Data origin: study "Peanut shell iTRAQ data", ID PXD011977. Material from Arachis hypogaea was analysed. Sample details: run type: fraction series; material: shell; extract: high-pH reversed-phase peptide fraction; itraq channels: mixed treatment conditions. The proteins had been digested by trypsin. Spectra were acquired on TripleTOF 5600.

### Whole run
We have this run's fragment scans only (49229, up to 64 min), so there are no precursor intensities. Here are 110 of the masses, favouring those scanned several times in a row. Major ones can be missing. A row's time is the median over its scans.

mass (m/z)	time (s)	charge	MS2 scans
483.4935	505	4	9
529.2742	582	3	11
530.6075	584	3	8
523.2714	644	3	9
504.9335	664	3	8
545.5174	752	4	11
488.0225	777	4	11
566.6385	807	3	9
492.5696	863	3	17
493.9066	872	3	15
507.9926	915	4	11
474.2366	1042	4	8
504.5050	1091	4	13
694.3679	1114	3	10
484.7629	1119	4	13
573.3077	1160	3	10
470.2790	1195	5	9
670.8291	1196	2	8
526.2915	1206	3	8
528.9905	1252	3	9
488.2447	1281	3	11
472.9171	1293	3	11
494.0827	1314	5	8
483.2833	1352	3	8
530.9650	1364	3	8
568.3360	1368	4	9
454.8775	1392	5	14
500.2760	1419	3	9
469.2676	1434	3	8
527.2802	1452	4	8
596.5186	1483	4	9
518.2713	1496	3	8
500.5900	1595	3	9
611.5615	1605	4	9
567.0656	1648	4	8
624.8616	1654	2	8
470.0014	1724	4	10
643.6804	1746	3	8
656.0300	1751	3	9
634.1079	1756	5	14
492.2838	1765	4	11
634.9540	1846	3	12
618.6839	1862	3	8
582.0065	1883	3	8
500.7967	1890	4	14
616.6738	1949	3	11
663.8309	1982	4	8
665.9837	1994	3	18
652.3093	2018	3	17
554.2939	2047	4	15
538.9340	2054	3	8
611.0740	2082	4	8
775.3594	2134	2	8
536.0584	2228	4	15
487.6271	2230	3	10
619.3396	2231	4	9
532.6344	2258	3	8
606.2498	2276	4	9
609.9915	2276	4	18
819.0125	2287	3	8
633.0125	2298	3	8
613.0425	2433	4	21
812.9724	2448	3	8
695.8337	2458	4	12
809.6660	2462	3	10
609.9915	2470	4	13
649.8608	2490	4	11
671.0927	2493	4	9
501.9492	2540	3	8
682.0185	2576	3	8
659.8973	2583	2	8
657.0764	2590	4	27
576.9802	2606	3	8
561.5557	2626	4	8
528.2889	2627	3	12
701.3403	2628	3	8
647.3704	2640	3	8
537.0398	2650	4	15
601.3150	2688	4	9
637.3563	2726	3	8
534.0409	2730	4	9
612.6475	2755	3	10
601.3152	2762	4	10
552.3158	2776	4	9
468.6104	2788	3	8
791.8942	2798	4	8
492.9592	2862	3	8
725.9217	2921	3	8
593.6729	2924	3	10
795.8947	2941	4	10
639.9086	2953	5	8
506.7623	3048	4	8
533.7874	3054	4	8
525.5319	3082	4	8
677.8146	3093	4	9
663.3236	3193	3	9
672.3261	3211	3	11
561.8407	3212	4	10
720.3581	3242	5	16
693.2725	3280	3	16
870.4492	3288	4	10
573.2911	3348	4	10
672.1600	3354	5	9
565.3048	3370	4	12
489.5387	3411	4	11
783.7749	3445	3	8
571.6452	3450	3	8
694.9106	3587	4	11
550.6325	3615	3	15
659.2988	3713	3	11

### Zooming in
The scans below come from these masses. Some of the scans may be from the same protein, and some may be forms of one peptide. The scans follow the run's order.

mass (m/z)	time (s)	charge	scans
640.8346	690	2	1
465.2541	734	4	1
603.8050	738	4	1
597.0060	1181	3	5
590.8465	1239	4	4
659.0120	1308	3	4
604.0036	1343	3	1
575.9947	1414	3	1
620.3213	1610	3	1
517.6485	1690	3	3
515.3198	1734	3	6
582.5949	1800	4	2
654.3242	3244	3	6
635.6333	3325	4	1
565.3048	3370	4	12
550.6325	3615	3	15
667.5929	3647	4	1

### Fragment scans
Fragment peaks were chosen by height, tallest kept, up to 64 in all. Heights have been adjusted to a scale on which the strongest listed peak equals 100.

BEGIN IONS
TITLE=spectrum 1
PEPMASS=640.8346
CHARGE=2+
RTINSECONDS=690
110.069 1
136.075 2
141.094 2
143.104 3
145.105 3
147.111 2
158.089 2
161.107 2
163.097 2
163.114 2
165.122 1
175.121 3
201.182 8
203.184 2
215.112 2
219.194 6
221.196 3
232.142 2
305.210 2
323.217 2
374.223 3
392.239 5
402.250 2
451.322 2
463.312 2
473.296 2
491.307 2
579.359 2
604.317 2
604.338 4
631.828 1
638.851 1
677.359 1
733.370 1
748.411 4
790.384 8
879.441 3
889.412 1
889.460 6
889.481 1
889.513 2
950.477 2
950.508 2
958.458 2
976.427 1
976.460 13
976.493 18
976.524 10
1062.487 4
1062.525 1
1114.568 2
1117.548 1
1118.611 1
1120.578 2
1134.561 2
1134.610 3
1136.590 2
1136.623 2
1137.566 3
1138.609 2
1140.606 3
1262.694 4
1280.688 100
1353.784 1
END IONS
Candidate: [iTRAQ8plex]-SVGEAMAVGR - 0.99
From: Carbamoyl phosphate synthase arginine-specific large chain, chloroplastic (Ahy_A08g039279, A0A445BW99)
Fragment ions: {"y(1)+": 175.121, "y(2)+": 232.142, "y(4)+": 402.250, "y(6)+": 604.317, "y(7)+": 733.370, "y(8)+": 790.384, "y(9)+": 889.460, "b(1)+": 392.239, "b(2)+": 491.307, "b(4)+": 677.359, "b(5)+": 748.411, "b(6)+": 879.441, "b(7)+": 950.477, "y(1)-NH3+": 158.089, "y(2)-NH3+": 215.112, "b(2)-H2O+": 473.296, "a(2)+": 463.312, "precursor-H2O++": 631.828, "precursor+": 1280.688, "cleaved tag": 305.210}

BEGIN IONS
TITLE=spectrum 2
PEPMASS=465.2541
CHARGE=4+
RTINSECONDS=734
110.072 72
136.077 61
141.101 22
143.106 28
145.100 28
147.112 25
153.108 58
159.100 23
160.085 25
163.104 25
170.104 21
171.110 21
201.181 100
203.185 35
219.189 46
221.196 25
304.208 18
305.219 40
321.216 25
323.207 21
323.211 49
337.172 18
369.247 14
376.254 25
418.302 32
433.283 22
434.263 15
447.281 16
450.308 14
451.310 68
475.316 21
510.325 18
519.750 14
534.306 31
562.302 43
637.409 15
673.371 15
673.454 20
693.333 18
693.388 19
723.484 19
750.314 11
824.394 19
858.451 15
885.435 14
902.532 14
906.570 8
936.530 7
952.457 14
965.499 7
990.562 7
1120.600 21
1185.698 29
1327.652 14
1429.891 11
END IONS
Candidate: [iTRAQ8plex]-QEMMQPTASVK[iTRAQ8plex] - 0.90
From: Cysteine synthase (Ahy_B02g057294, A0A445ABL5)
Fragment ions: {"y(1)+": 451.310, "y(3)+": 637.409, "y(6)+": 906.570, "b(1)+": 433.283, "b(2)+": 562.302, "b(3)+": 693.333, "b(4)+": 824.394, "b(5)+": 952.457, "a(2)+": 534.306}

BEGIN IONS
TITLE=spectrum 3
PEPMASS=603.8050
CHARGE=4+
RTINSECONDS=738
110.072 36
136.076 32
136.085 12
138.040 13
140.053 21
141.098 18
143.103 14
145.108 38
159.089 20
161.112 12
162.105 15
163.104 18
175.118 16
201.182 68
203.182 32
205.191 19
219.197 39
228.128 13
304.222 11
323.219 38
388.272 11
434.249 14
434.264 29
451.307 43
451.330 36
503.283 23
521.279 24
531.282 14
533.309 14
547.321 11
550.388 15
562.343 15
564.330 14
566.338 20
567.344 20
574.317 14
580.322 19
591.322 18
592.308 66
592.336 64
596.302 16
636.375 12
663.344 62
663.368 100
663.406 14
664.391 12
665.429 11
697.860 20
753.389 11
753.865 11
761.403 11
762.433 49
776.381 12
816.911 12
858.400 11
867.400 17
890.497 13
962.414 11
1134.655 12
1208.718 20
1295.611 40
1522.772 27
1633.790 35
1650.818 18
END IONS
Candidate: [iTRAQ8plex]-ESAAVQQVDDDREDVK[iTRAQ8plex] - 0.99
From: Protein TIME FOR COFFEE (Ahy_A09g042340, A0A445BFM0)
Fragment ions: {"y(1)+": 451.307, "y(2)+": 550.388, "y(3)+": 665.429, "y(6)++": 533.309, "y(8)+": 1295.611, "y(9)++": 697.860, "y(10)+": 1522.772, "y(11)+": 1650.818, "b(1)+": 434.249, "b(2)+": 521.279, "b(3)+": 592.336, "b(4)+": 663.368, "b(5)+": 762.433, "b(6)+": 890.497, "y(10)-NH3++": 753.389, "y(11)-NH3+": 1633.790, "y(11)-H2O++": 816.911, "b(2)-H2O+": 503.283, "b(3)-H2O+": 574.317, "a(3)+": 564.330}

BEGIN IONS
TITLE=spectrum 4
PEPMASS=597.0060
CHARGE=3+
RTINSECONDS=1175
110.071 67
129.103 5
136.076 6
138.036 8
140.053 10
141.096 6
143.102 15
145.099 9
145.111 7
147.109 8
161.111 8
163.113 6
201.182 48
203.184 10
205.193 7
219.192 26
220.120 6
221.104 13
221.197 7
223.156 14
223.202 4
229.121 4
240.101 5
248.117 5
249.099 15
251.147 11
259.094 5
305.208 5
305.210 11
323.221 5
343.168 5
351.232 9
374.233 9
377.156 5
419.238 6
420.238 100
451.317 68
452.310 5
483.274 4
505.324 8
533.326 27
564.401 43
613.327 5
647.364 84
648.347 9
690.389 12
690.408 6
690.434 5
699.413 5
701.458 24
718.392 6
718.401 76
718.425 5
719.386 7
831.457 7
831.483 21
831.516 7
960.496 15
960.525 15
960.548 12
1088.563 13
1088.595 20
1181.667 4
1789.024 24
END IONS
Candidate: [iTRAQ8plex]-DINALEQHIK[iTRAQ8plex] - 0.99
From: UDP-arabinopyranose mutase (Ahy_A05g024137, A0A445D5H5)
Fragment ions: {"y(1)+": 451.317, "y(2)+": 564.401, "y(3)+": 701.458, "y(3)++": 351.232, "b(1)+": 420.238, "b(2)+": 533.326, "b(3)+": 647.364, "b(4)+": 718.401, "b(5)+": 831.483, "b(6)+": 960.525, "b(7)+": 1088.595, "b(8)++": 613.327, "a(2)+": 505.324, "a(4)+": 690.408, "precursor+": 1789.024, "internal-HI-CO": 223.156, "internal-HI": 251.147, "H immonium": 110.071, "cleaved tag": 305.210}

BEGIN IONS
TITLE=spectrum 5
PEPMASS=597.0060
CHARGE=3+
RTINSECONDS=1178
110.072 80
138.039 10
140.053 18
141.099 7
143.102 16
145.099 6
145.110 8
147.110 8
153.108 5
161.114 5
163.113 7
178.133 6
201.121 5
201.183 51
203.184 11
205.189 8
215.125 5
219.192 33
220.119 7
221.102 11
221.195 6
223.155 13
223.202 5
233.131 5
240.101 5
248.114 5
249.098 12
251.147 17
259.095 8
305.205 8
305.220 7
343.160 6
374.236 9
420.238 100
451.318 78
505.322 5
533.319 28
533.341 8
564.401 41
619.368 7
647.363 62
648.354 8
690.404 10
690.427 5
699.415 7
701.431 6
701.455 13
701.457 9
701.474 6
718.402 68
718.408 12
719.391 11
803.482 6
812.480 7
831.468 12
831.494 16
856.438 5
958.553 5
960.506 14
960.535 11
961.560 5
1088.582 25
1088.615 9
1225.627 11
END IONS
The same precursor as scan 4 and at about the same time. Shared peaks include scan 4's b(3)+, b(4)+, b(5)+, b(6)+, b(7)+, y(1)+, y(2)+ and y(3)+.
Candidate: [iTRAQ8plex]-DINALEQHIK[iTRAQ8plex] - 0.99
From: UDP-arabinopyranose mutase (Ahy_A05g024137, A0A445D5H5)
Fragment ions: {"y(1)+": 451.318, "y(2)+": 564.401, "y(3)+": 701.457, "y(5)+": 958.553, "b(1)+": 420.238, "b(2)+": 533.319, "b(3)+": 647.363, "b(4)+": 718.402, "b(5)+": 831.494, "b(6)+": 960.535, "b(7)+": 1088.582, "b(8)+": 1225.627, "y(4)-NH3+": 812.480, "a(2)+": 505.322, "a(3)+": 619.368, "a(4)+": 690.404, "a(5)+": 803.482, "internal-HI-CO": 223.155, "internal-HI": 251.147, "H immonium": 110.072}

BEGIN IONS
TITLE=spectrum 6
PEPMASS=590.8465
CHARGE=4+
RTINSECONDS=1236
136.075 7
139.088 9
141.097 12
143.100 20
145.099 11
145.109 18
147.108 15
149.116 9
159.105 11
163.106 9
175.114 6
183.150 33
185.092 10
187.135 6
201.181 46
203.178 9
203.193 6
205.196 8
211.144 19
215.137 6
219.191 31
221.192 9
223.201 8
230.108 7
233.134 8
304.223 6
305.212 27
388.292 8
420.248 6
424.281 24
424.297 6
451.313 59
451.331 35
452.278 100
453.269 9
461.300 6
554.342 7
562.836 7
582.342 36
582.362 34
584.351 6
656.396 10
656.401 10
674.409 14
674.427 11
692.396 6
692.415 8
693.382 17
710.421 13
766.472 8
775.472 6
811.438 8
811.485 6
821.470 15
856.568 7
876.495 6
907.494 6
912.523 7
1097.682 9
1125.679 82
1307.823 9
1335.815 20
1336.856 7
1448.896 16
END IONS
Candidate: [iTRAQ8plex]-FPGSK[iTRAQ8plex]PILTTQMK[iTRAQ8plex] - 0.99
From: Carbamoyl phosphate synthase arginine-specific large chain, chloroplastic (Ahy_A08g039279, A0A445BW99)
Fragment ions: {"y(1)+": 451.313, "y(2)+": 582.362, "y(3)+": 710.421, "y(4)+": 811.438, "y(5)+": 912.523, "b(1)+": 452.278, "b(4)+": 693.382, "b(5)+": 1125.679, "b(7)+": 1335.815, "b(8)+": 1448.896, "b(9)++": 775.472, "y(3)-H2O+": 692.396, "b(5)-H2O++": 554.342, "b(9)-H2O++": 766.472, "a(1)+": 424.281, "a(5)+": 1097.682, "a(7)+": 1307.823, "internal-PGSK[iTRAQ8plex]": 674.409, "cleaved tag": 305.212}

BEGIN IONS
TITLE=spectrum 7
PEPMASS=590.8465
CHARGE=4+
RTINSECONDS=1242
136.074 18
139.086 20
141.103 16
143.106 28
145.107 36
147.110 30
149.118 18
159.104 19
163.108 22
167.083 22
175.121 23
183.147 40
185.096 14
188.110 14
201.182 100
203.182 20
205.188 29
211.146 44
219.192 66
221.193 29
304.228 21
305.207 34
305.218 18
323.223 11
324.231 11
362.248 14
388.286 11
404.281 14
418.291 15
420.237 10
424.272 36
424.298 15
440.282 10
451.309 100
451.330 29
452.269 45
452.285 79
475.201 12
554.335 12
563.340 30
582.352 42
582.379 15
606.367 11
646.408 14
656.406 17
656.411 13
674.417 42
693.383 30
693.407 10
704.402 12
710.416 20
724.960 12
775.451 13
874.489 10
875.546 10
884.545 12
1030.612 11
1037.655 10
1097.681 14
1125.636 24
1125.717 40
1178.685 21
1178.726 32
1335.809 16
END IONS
Same precursor as scan 6 and at about the same time. The peaks in common include scan 6's b(1)+, b(4)+, b(7)+, y(1)+, y(2)+ and y(3)+.
Candidate: [iTRAQ8plex]-FPGSK[iTRAQ8plex]PILTTQMK[iTRAQ8plex] - 0.99
From: Carbamoyl phosphate synthase arginine-specific large chain, chloroplastic (Ahy_A08g039279, A0A445BW99)
Fragment ions: {"y(1)+": 451.309, "y(2)+": 582.352, "y(3)+": 710.416, "b(1)+": 452.285, "b(3)+": 606.367, "b(4)+": 693.383, "b(5)+": 1125.717, "b(5)++": 563.340, "b(7)+": 1335.809, "b(8)++": 724.960, "b(5)-H2O++": 554.335, "a(1)+": 424.298, "a(5)+": 1097.681, "internal-PIL": 324.231, "internal-PGSK[iTRAQ8plex]": 674.417, "internal-PGSK[iTRAQ8plex]PI": 884.545, "cleaved tag": 305.207}

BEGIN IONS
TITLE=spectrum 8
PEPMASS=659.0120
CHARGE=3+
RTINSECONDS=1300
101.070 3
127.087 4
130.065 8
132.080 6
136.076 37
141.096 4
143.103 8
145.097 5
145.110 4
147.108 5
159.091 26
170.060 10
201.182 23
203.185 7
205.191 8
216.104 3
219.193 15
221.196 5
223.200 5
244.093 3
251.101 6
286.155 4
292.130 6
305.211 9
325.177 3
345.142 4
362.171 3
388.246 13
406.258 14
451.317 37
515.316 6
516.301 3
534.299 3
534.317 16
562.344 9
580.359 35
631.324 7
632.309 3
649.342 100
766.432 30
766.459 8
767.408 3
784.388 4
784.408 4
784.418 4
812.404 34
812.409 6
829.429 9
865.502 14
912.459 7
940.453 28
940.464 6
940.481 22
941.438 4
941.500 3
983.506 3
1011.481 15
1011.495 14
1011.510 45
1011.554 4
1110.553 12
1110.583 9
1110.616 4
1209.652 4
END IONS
Candidate: [iTRAQ8plex]-TQDYQAVVWEK[iTRAQ8plex] - 0.90
Fragment ions: {"y(1)+": 451.317, "y(2)+": 580.359, "y(3)+": 766.432, "y(4)+": 865.502, "b(1)+": 406.258, "b(2)+": 534.317, "b(3)+": 649.342, "b(4)+": 812.409, "b(5)+": 940.464, "b(6)+": 1011.510, "b(7)+": 1110.583, "b(8)+": 1209.652, "y(2)-H2O+": 562.344, "b(2)-H2O+": 516.301, "b(3)-H2O+": 631.324, "b(3)-NH3+": 632.309, "a(4)+": 784.408, "a(5)+": 912.459, "a(6)+": 983.506, "internal-QD": 244.093, "internal-VW": 286.155, "internal-YQ": 292.130, "Q immonium": 101.070, "Y immonium": 136.076, "W immonium": 159.091, "cleaved tag": 305.211}

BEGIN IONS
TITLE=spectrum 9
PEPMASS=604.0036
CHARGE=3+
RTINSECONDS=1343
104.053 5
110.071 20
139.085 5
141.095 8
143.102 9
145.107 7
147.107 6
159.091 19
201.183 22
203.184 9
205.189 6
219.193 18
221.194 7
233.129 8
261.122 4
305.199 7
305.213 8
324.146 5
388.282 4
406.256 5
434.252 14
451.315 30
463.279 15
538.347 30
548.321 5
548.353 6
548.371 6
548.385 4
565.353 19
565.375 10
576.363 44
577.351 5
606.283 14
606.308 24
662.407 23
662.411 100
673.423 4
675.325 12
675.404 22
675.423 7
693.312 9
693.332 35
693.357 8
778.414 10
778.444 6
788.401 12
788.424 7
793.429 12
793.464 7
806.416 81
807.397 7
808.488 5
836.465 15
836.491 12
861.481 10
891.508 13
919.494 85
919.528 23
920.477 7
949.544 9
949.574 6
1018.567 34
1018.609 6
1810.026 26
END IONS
Candidate: [iTRAQ8plex]-TGLPYIWHSK[iTRAQ8plex] - 0.99
From: UDP-arabinopyranose mutase (Ahy_A05g024137, A0A445D5H5)
Fragment ions: {"y(1)+": 451.315, "y(2)+": 538.347, "y(3)+": 675.404, "y(4)+": 861.481, "b(1)+": 406.256, "b(2)+": 463.279, "b(3)+": 576.363, "b(4)+": 673.423, "a(3)+": 548.371, "precursor+": 1810.026, "H immonium": 110.071, "W immonium": 159.091, "cleaved tag": 305.213}
Likely co-fragmented peptide: [iTRAQ8plex]-EGDSLLVMPNK[iTRAQ8plex]/3 at m/z 604.33, with y(2)+ 565.353, b(3)+ 606.308, y(3)+ 662.411, b(4)+ 693.332, b(5)+ 806.416, b(6)+ 919.494, b(7)+ 1018.567

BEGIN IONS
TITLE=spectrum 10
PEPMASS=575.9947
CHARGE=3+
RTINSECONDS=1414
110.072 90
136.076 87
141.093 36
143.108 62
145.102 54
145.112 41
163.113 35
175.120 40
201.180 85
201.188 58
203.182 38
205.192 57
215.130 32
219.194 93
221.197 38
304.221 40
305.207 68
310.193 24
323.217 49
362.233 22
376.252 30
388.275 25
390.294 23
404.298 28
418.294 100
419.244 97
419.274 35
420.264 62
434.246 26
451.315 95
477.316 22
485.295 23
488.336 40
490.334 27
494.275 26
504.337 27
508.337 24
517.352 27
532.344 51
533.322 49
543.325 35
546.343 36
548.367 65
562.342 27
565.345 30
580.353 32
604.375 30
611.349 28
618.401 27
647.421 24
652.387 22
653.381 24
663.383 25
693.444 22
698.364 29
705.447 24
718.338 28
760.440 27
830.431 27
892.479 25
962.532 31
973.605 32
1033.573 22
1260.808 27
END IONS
Candidate: [iTRAQ8plex]-LSLSEQALEK[iTRAQ8plex] - 0.95
From: Phosphoinositide phospholipase C (Ahy_A07g032852, A0A445C7P9)
Fragment ions: {"y(1)+": 451.315, "y(2)+": 580.353, "y(3)+": 693.444, "y(8)++": 611.349, "b(1)+": 418.294, "b(3)+": 618.401, "b(4)+": 705.447, "b(6)+": 962.532, "b(7)+": 1033.573, "y(2)-H2O+": 562.342, "a(1)+": 390.294, "a(2)+": 477.316, "cleaved tag": 305.207}

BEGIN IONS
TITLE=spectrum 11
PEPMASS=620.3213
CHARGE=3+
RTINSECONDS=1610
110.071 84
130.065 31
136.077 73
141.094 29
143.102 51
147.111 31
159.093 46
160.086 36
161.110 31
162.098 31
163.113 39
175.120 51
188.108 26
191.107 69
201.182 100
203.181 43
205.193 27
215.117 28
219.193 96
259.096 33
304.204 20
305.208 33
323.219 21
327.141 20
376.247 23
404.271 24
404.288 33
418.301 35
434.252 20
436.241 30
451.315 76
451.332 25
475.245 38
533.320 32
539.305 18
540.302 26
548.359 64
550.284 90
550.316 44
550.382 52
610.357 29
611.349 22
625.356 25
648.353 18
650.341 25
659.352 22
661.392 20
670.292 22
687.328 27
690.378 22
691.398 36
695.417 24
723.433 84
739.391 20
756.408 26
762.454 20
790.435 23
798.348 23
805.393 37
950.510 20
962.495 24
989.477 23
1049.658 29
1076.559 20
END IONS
Candidate: [iTRAQ8plex]-MNPHLFQPDNWR - 0.90
From: Beta-amylase (Ahy_B05g075689, A0A444Z1U4)
Fragment ions: {"y(1)+": 175.120, "y(3)+": 475.245, "y(5)+": 687.328, "y(5)-NH3+": 670.292, "y(6)-NH3+": 798.348, "H immonium": 110.071, "W immonium": 159.093}

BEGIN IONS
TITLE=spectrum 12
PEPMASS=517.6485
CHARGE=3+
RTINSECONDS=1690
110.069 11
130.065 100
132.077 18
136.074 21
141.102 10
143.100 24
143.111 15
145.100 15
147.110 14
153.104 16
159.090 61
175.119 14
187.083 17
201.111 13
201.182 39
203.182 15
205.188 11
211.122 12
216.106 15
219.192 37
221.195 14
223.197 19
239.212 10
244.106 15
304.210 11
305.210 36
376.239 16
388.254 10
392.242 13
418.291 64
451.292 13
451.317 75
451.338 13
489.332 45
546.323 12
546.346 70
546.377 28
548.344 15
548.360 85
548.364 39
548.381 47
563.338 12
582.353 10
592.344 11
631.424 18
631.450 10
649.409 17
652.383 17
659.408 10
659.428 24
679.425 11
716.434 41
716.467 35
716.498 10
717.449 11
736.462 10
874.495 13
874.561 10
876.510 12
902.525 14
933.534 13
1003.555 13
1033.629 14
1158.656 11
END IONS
Candidate: [iTRAQ8plex]-LAGIGWTPK[iTRAQ8plex] - 0.99
From: GDP-L-fucose synthase (Ahy_B04g071226, A0A444ZK95)
Fragment ions: {"y(1)+": 451.317, "y(2)+": 548.364, "y(3)+": 649.409, "b(1)+": 418.291, "b(2)+": 489.332, "b(3)+": 546.346, "b(4)+": 659.428, "b(6)+": 902.525, "b(7)+": 1003.555, "y(5)-H2O+": 874.495, "W immonium": 159.090, "cleaved tag": 305.210}

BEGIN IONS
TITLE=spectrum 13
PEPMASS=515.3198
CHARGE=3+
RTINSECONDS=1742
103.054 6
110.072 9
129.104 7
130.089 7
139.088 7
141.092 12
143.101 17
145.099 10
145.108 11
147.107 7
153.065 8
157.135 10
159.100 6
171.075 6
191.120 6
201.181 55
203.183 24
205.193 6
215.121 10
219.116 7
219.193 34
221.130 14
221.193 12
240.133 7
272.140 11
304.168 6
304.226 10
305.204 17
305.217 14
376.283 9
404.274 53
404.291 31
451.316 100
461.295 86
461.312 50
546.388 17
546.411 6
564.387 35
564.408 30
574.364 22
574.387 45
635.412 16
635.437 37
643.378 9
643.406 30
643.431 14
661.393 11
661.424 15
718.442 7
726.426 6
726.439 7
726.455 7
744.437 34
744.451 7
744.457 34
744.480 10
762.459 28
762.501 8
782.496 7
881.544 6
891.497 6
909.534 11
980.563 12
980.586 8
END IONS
Candidate: [iTRAQ8plex]-VGLSTFALK[iTRAQ8plex] - 0.99
From: RanBD1 domain-containing protein (Ahy_A07g037366, A0A445CIJ3)
Fragment ions: {"y(1)+": 451.316, "y(2)+": 564.408, "y(3)+": 635.437, "y(4)+": 782.496, "b(1)+": 404.274, "b(2)+": 461.295, "b(3)+": 574.387, "b(4)+": 661.424, "b(5)+": 762.459, "b(6)+": 909.534, "b(7)+": 980.563, "b(4)-H2O+": 643.406, "b(5)-H2O+": 744.457, "b(6)-H2O+": 891.497, "a(1)+": 376.283, "a(3)+": 546.388, "a(6)+": 881.544, "internal-FA-CO": 191.120, "internal-FA": 219.116}

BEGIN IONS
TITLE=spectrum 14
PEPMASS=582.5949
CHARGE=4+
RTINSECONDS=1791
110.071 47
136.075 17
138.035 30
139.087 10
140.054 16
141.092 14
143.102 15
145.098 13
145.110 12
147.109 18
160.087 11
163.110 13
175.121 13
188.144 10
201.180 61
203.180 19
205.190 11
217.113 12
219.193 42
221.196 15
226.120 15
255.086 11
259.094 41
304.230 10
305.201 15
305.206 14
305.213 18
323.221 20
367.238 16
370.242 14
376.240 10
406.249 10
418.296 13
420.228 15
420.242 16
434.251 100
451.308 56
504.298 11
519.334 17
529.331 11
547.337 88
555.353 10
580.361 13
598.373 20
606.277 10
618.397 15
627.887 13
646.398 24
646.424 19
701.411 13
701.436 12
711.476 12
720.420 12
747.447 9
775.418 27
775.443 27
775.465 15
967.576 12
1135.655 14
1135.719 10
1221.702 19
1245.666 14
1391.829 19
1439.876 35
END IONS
Candidate: [iTRAQ8plex]-ELVELPLRHPQLFK[iTRAQ8plex] - 0.99
From: Cell division cycle protein 48 (Ahy_B03g068556, A0A445AAD7)
Fragment ions: {"y(1)+": 451.308, "y(2)+": 598.373, "y(3)+": 711.476, "y(9)+": 1439.876, "y(9)++": 720.420, "b(1)+": 434.251, "b(2)+": 547.337, "b(3)+": 646.398, "b(4)+": 775.443, "b(8)++": 627.887, "b(9)+": 1391.829, "b(2)-H2O+": 529.331, "b(6)-H2O+": 967.576, "a(1)+": 406.249, "a(2)+": 519.334, "a(3)+": 618.397, "a(4)+": 747.447, "internal-PQ": 226.120, "internal-PLR": 367.238, "internal-PLRH": 504.298, "H immonium": 110.071, "cleaved tag": 305.213}

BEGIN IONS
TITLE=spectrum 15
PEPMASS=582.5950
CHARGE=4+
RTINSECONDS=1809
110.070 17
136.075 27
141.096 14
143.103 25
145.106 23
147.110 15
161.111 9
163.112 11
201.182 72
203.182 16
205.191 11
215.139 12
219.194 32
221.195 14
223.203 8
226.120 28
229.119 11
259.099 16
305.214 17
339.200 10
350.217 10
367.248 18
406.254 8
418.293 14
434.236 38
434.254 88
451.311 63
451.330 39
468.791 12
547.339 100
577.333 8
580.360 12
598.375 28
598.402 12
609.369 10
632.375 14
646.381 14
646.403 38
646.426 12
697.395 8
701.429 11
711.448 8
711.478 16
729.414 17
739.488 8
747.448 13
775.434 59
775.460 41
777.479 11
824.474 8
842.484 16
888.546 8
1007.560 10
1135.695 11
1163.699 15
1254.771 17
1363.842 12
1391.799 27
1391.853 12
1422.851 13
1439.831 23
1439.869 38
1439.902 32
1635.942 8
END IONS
Same precursor as scan 14 and at about the same time. Recurring here: scan 14's b(2)+, b(3)+, b(4)+, b(9)+, y(1)+, y(2)+, y(3)+ and y(9)+.
Candidate: [iTRAQ8plex]-ELVELPLRHPQLFK[iTRAQ8plex] - 0.99
From: Cell division cycle protein 48 (Ahy_B03g068556, A0A445AAD7)
Fragment ions: {"y(1)+": 451.311, "y(2)+": 598.375, "y(3)+": 711.478, "y(5)++": 468.791, "y(9)+": 1439.869, "b(1)+": 434.254, "b(2)+": 547.339, "b(3)+": 646.403, "b(4)+": 775.460, "b(5)+": 888.546, "b(8)+": 1254.771, "b(9)+": 1391.853, "b(12)+++": 577.333, "y(9)-NH3+": 1422.851, "a(1)+": 406.254, "a(4)+": 747.448, "a(9)+": 1363.842, "internal-PQL": 339.200, "internal-PLR": 367.248, "internal-PLRHPQ": 729.414, "H immonium": 110.070, "cleaved tag": 305.214}

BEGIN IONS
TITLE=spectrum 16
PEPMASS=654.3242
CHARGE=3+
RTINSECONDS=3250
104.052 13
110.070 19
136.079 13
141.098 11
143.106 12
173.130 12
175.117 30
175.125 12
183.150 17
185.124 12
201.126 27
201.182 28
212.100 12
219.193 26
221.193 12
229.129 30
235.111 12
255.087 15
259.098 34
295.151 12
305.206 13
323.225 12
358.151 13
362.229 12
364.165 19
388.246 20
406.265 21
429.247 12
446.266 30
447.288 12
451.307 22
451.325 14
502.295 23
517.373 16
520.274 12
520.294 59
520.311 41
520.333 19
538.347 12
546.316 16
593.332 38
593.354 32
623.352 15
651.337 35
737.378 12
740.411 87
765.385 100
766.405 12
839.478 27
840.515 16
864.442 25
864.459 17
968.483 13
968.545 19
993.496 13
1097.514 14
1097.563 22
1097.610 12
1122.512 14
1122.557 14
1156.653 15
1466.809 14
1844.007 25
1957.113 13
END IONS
Candidate: [iTRAQ8plex]-TNMNVEEVFFSIAR - 0.99
From: Ras-related protein (Ahy_A09g041835, A0A445BDX0)
Fragment ions: {"y(1)+": 175.117, "y(4)+": 446.266, "y(5)+": 593.332, "y(6)+": 740.411, "y(7)+": 839.478, "y(8)+": 968.545, "y(9)+": 1097.563, "b(1)+": 406.265, "b(2)+": 520.311, "b(3)+": 651.337, "b(4)+": 765.385, "b(5)+": 864.459, "b(6)+": 993.496, "b(7)+": 1122.557, "y(2)-NH3+": 229.129, "y(4)-NH3+": 429.247, "b(2)-H2O+": 502.295, "a(3)+": 623.352, "internal-SI-CO": 173.130, "internal-SI": 201.126, "internal-FS": 235.111, "internal-EE": 259.098, "M immonium": 104.052}

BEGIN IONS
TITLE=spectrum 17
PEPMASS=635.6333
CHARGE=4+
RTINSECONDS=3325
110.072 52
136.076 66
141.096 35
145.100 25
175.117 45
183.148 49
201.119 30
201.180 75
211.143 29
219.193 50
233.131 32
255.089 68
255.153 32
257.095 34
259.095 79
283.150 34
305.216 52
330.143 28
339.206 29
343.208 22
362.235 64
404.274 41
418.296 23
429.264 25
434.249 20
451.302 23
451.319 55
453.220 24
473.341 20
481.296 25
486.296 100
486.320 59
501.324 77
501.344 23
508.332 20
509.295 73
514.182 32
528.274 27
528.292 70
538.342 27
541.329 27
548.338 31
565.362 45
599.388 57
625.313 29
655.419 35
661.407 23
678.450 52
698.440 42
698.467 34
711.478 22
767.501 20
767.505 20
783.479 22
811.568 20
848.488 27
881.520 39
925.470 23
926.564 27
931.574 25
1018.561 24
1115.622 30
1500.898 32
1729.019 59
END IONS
Candidate: [iTRAQ8plex]-PVPLLK[iTRAQ8plex]DELDIVIPTIR - 0.99
From: UDP-arabinopyranose mutase (Ahy_A05g024137, A0A445D5H5)
Fragment ions: {"y(1)+": 175.117, "y(4)+": 486.296, "y(5)+": 599.388, "y(6)+": 698.467, "y(7)+": 811.568, "y(8)+": 926.564, "b(2)+": 501.324, "b(4)+": 711.478, "b(8)+": 1500.898, "b(10)+": 1729.019, "a(2)+": 473.341, "internal-LK[iTRAQ8plex]D": 661.407}

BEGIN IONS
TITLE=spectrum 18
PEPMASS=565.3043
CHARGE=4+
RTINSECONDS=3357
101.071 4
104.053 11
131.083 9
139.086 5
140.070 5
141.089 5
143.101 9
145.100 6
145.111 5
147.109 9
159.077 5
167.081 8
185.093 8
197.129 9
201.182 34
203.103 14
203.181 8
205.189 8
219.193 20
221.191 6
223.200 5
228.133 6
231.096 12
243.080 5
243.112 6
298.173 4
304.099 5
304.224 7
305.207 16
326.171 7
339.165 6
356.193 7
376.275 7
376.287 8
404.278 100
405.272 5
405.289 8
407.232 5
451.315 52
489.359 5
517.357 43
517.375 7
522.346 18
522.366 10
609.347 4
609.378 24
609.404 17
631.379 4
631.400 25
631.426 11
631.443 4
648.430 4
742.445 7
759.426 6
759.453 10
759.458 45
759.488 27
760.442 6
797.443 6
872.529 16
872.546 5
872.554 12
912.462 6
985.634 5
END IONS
Candidate: [iTRAQ8plex]-VLNQLLTEMDGMSAK[iTRAQ8plex] - 0.99
From: Cell division cycle protein 48 (Ahy_B03g068556, A0A445AAD7)
Fragment ions: {"y(1)+": 451.315, "y(2)+": 522.346, "y(3)+": 609.378, "y(5)+": 797.443, "y(6)+": 912.462, "b(1)+": 404.278, "b(2)+": 517.357, "b(3)+": 631.400, "b(4)+": 759.458, "b(5)+": 872.554, "b(6)+": 985.634, "b(4)-NH3+": 742.445, "a(1)+": 376.287, "a(2)+": 489.359, "internal-SA-CO": 131.083, "internal-SA": 159.077, "internal-TE-CO": 203.103, "internal-LN": 228.133, "internal-TE": 231.096, "internal-LNQ": 356.193, "Q immonium": 101.071, "M immonium": 104.053, "cleaved tag": 305.207}

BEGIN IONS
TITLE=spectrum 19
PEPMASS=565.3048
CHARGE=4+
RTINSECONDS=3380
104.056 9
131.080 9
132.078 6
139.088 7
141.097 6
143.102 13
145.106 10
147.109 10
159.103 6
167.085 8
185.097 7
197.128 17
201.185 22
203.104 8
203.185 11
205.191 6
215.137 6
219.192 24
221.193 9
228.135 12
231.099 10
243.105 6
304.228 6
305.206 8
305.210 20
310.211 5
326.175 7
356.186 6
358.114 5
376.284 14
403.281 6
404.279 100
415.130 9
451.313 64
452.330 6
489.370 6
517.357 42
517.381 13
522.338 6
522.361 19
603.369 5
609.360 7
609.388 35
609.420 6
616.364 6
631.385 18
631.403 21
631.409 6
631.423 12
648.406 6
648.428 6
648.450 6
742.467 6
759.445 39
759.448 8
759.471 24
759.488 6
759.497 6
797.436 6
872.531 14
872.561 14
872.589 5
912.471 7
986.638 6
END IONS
Same precursor as scan 18 and at about the same time. The peaks in common include that scan's b(2)+, b(3)+, b(4)+, b(5)+, y(1)+, y(3)+, y(5)+ and y(6)+.
Candidate: [iTRAQ8plex]-VLNQLLTEMDGMSAK[iTRAQ8plex] - 0.99
From: Cell division cycle protein 48 (Ahy_B03g068556, A0A445AAD7)
Fragment ions: {"y(1)+": 451.313, "y(2)+": 522.361, "y(3)+": 609.388, "y(3)++": 305.206, "y(5)+": 797.436, "y(6)+": 912.471, "b(1)+": 404.279, "b(2)+": 517.357, "b(3)+": 631.409, "b(4)+": 759.471, "b(5)+": 872.561, "b(4)-NH3+": 742.467, "a(1)+": 376.284, "a(2)+": 489.370, "internal-LT-H2O": 197.128, "internal-TE-CO": 203.104, "internal-LT": 215.137, "internal-LN": 228.135, "internal-TE": 231.099, "internal-NQ": 243.105, "cleaved tag": 305.210}

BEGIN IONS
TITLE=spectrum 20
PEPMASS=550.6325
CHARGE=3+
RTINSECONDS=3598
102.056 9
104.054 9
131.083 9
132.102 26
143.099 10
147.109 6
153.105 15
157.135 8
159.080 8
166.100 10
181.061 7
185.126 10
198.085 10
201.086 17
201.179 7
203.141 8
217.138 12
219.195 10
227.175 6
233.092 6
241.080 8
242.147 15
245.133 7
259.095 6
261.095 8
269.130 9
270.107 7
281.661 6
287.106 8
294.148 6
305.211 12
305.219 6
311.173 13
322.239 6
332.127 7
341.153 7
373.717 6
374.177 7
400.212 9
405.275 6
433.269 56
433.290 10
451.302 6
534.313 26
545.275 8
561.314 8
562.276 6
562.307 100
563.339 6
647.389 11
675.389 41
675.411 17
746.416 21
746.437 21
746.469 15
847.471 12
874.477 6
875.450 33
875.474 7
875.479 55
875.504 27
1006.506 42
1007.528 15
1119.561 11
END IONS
Candidate: [iTRAQ8plex]-QELAEMILQSAL - 0.99
From: Xylose isomerase (Ahy_B03g064806, A0A445A0D9)
Fragment ions: {"y(1)+": 132.102, "y(2)+": 203.141, "b(1)+": 433.269, "b(2)+": 562.307, "b(3)+": 675.389, "b(4)+": 746.437, "b(5)+": 875.479, "b(6)+": 1006.506, "b(7)+": 1119.561, "y(2)-H2O+": 185.126, "y(4)-H2O+": 400.212, "b(2)-NH3+": 545.275, "a(1)+": 405.275, "a(2)+": 534.313, "a(3)+": 647.389, "a(5)+": 847.471, "internal-AE": 201.086, "internal-MI-CO": 217.138, "internal-IL": 227.175, "internal-LQ": 242.147, "internal-MI": 245.133, "internal-AEM": 332.127, "internal-EMI": 374.177, "E immonium": 102.056, "M immonium": 104.054, "cleaved tag": 305.211}

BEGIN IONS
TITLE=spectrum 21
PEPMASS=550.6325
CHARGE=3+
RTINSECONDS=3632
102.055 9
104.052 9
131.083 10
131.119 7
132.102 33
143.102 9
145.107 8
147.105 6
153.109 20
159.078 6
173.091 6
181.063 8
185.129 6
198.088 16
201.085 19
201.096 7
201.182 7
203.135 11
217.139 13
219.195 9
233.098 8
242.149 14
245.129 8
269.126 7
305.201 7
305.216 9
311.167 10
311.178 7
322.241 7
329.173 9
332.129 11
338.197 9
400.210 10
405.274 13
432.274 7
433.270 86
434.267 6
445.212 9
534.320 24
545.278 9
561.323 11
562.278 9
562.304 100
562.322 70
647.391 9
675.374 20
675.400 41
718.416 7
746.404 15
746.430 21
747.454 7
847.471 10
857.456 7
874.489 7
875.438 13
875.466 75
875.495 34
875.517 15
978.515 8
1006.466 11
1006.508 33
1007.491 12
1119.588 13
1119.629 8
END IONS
Same precursor as scan 20. The peaks in common include scan 20's b(1)+, b(3)+, b(4)+, b(5)+, b(6)+, y(1)+ and y(2)+.
Candidate: [iTRAQ8plex]-QELAEMILQSAL - 0.99
From: Xylose isomerase (Ahy_B03g064806, A0A445A0D9)
Fragment ions: {"y(1)+": 132.102, "y(2)+": 203.135, "b(1)+": 433.270, "b(2)+": 562.322, "b(3)+": 675.400, "b(4)+": 746.430, "b(5)+": 875.466, "b(6)+": 1006.508, "b(7)+": 1119.588, "y(2)-H2O+": 185.129, "y(4)-H2O+": 400.210, "b(2)-NH3+": 545.278, "b(5)-H2O+": 857.456, "a(1)+": 405.274, "a(2)+": 534.320, "a(3)+": 647.391, "a(5)+": 847.471, "a(6)+": 978.515, "internal-SA-CO": 131.083, "internal-SA": 159.078, "internal-AE-CO": 173.091, "internal-AE": 201.085, "internal-MI-CO": 217.139, "internal-LQ": 242.149, "internal-MI": 245.129, "internal-AEM": 332.129, "internal-LAEM": 445.212, "E immonium": 102.055, "M immonium": 104.052, "b(1)+ isotope": 434.267}

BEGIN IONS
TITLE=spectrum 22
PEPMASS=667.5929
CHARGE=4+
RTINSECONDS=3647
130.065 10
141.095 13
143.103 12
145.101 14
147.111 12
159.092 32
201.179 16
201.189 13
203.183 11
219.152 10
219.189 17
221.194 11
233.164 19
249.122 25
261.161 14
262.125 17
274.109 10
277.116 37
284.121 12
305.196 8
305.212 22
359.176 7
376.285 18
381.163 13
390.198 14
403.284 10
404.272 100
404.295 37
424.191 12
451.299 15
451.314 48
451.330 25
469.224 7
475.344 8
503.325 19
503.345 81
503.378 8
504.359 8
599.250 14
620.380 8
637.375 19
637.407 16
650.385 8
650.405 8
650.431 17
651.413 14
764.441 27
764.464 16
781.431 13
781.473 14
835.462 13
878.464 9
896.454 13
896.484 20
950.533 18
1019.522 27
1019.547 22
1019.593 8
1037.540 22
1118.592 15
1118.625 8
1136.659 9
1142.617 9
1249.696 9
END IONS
Candidate: [iTRAQ8plex]-VVFNADSVLFEFVDGSWK[iTRAQ8plex] - 0.99
From: RanBD1 domain-containing protein (Ahy_A07g037366, A0A445CIJ3)
Fragment ions: {"y(1)+": 451.314, "y(2)+": 637.407, "y(4)+": 781.431, "y(5)+": 896.484, "y(7)+": 1142.617, "b(1)+": 404.272, "b(2)+": 503.345, "b(3)+": 650.405, "b(4)+": 764.464, "b(5)+": 835.462, "b(6)+": 950.533, "b(7)+": 1037.540, "b(8)+": 1136.659, "b(9)+": 1249.696, "y(2)-NH3+": 620.380, "y(4)-NH3+": 764.441, "y(5)-H2O+": 878.464, "b(7)-H2O+": 1019.547, "b(8)-H2O+": 1118.625, "a(1)+": 376.285, "a(2)+": 475.344, "internal-LF-CO": 233.164, "internal-FE-CO": 249.122, "internal-LF": 261.161, "internal-FE": 277.116, "internal-LFE": 390.198, "W immonium": 159.092, "cleaved tag": 305.212}

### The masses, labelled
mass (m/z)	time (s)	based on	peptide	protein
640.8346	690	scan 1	[iTRAQ8plex]-SVGEAMAVGR	Carbamoyl phosphate synthase arginine-specific large chain, chloroplastic (A0A445BW99)
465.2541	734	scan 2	[iTRAQ8plex]-QEMMQPTASVK[iTRAQ8plex]	Cysteine synthase (A0A445ABL5)
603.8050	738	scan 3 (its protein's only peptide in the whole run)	[iTRAQ8plex]-ESAAVQQVDDDREDVK[iTRAQ8plex]	Protein TIME FOR COFFEE (A0A445BFM0) (rests on one peptide)
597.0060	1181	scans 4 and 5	[iTRAQ8plex]-DINALEQHIK[iTRAQ8plex]	UDP-arabinopyranose mutase (A0A445D5H5)
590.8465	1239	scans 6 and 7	[iTRAQ8plex]-FPGSK[iTRAQ8plex]PILTTQMK[iTRAQ8plex]	Carbamoyl phosphate synthase arginine-specific large chain, chloroplastic (A0A445BW99)
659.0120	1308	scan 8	[iTRAQ8plex]-TQDYQAVVWEK[iTRAQ8plex]	-
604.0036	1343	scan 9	[iTRAQ8plex]-TGLPYIWHSK[iTRAQ8plex]	UDP-arabinopyranose mutase (A0A445D5H5)
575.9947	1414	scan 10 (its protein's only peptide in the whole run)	[iTRAQ8plex]-LSLSEQALEK[iTRAQ8plex]	Phosphoinositide phospholipase C (A0A445C7P9) (rests on one peptide)
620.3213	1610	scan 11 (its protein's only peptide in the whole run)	[iTRAQ8plex]-MNPHLFQPDNWR	Beta-amylase (A0A444Z1U4) (rests on one peptide)
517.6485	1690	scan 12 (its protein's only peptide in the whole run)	[iTRAQ8plex]-LAGIGWTPK[iTRAQ8plex]	GDP-L-fucose synthase (A0A444ZK95) (rests on one peptide)
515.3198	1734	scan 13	[iTRAQ8plex]-VGLSTFALK[iTRAQ8plex]	RanBD1 domain-containing protein (A0A445CIJ3)
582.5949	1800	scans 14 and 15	[iTRAQ8plex]-ELVELPLRHPQLFK[iTRAQ8plex]	Cell division cycle protein 48 (A0A445AAD7)
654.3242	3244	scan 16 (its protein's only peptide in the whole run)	[iTRAQ8plex]-TNMNVEEVFFSIAR	Ras-related protein (A0A445BDX0) (rests on one peptide)
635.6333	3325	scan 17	[iTRAQ8plex]-PVPLLK[iTRAQ8plex]DELDIVIPTIR	UDP-arabinopyranose mutase (A0A445D5H5)
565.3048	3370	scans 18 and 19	[iTRAQ8plex]-VLNQLLTEMDGMSAK[iTRAQ8plex]	Cell division cycle protein 48 (A0A445AAD7)
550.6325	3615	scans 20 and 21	[iTRAQ8plex]-QELAEMILQSAL	Xylose isomerase (A0A445A0D9)
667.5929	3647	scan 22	[iTRAQ8plex]-VVFNADSVLFEFVDGSWK[iTRAQ8plex]	RanBD1 domain-containing protein (A0A445CIJ3)

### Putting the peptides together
- Scans 1, 6 and 7: 2 peptides of Carbamoyl phosphate synthase arginine-specific large chain, chloroplastic (Ahy_A08g039279, A0A445BW99). These scans cover residues 456-478 of its 1179 residues.
- Scans 4, 5, 9 and 17: 3 peptides of UDP-arabinopyranose mutase (Ahy_A05g024137, A0A445D5H5). These scans cover residues 12-28, 121-130 and 264-273 of its 371 residues.
- Scans 13 and 22: 2 peptides of RanBD1 domain-containing protein (Ahy_A07g037366, A0A445CIJ3). These scans cover residues 316-333 and 396-404 of its 447 residues.
- Scans 14, 15, 18 and 19: 2 peptides of Cell division cycle protein 48 (Ahy_B03g068556, A0A445AAD7). These scans cover residues 222-235 and 604-618 of its 976 residues.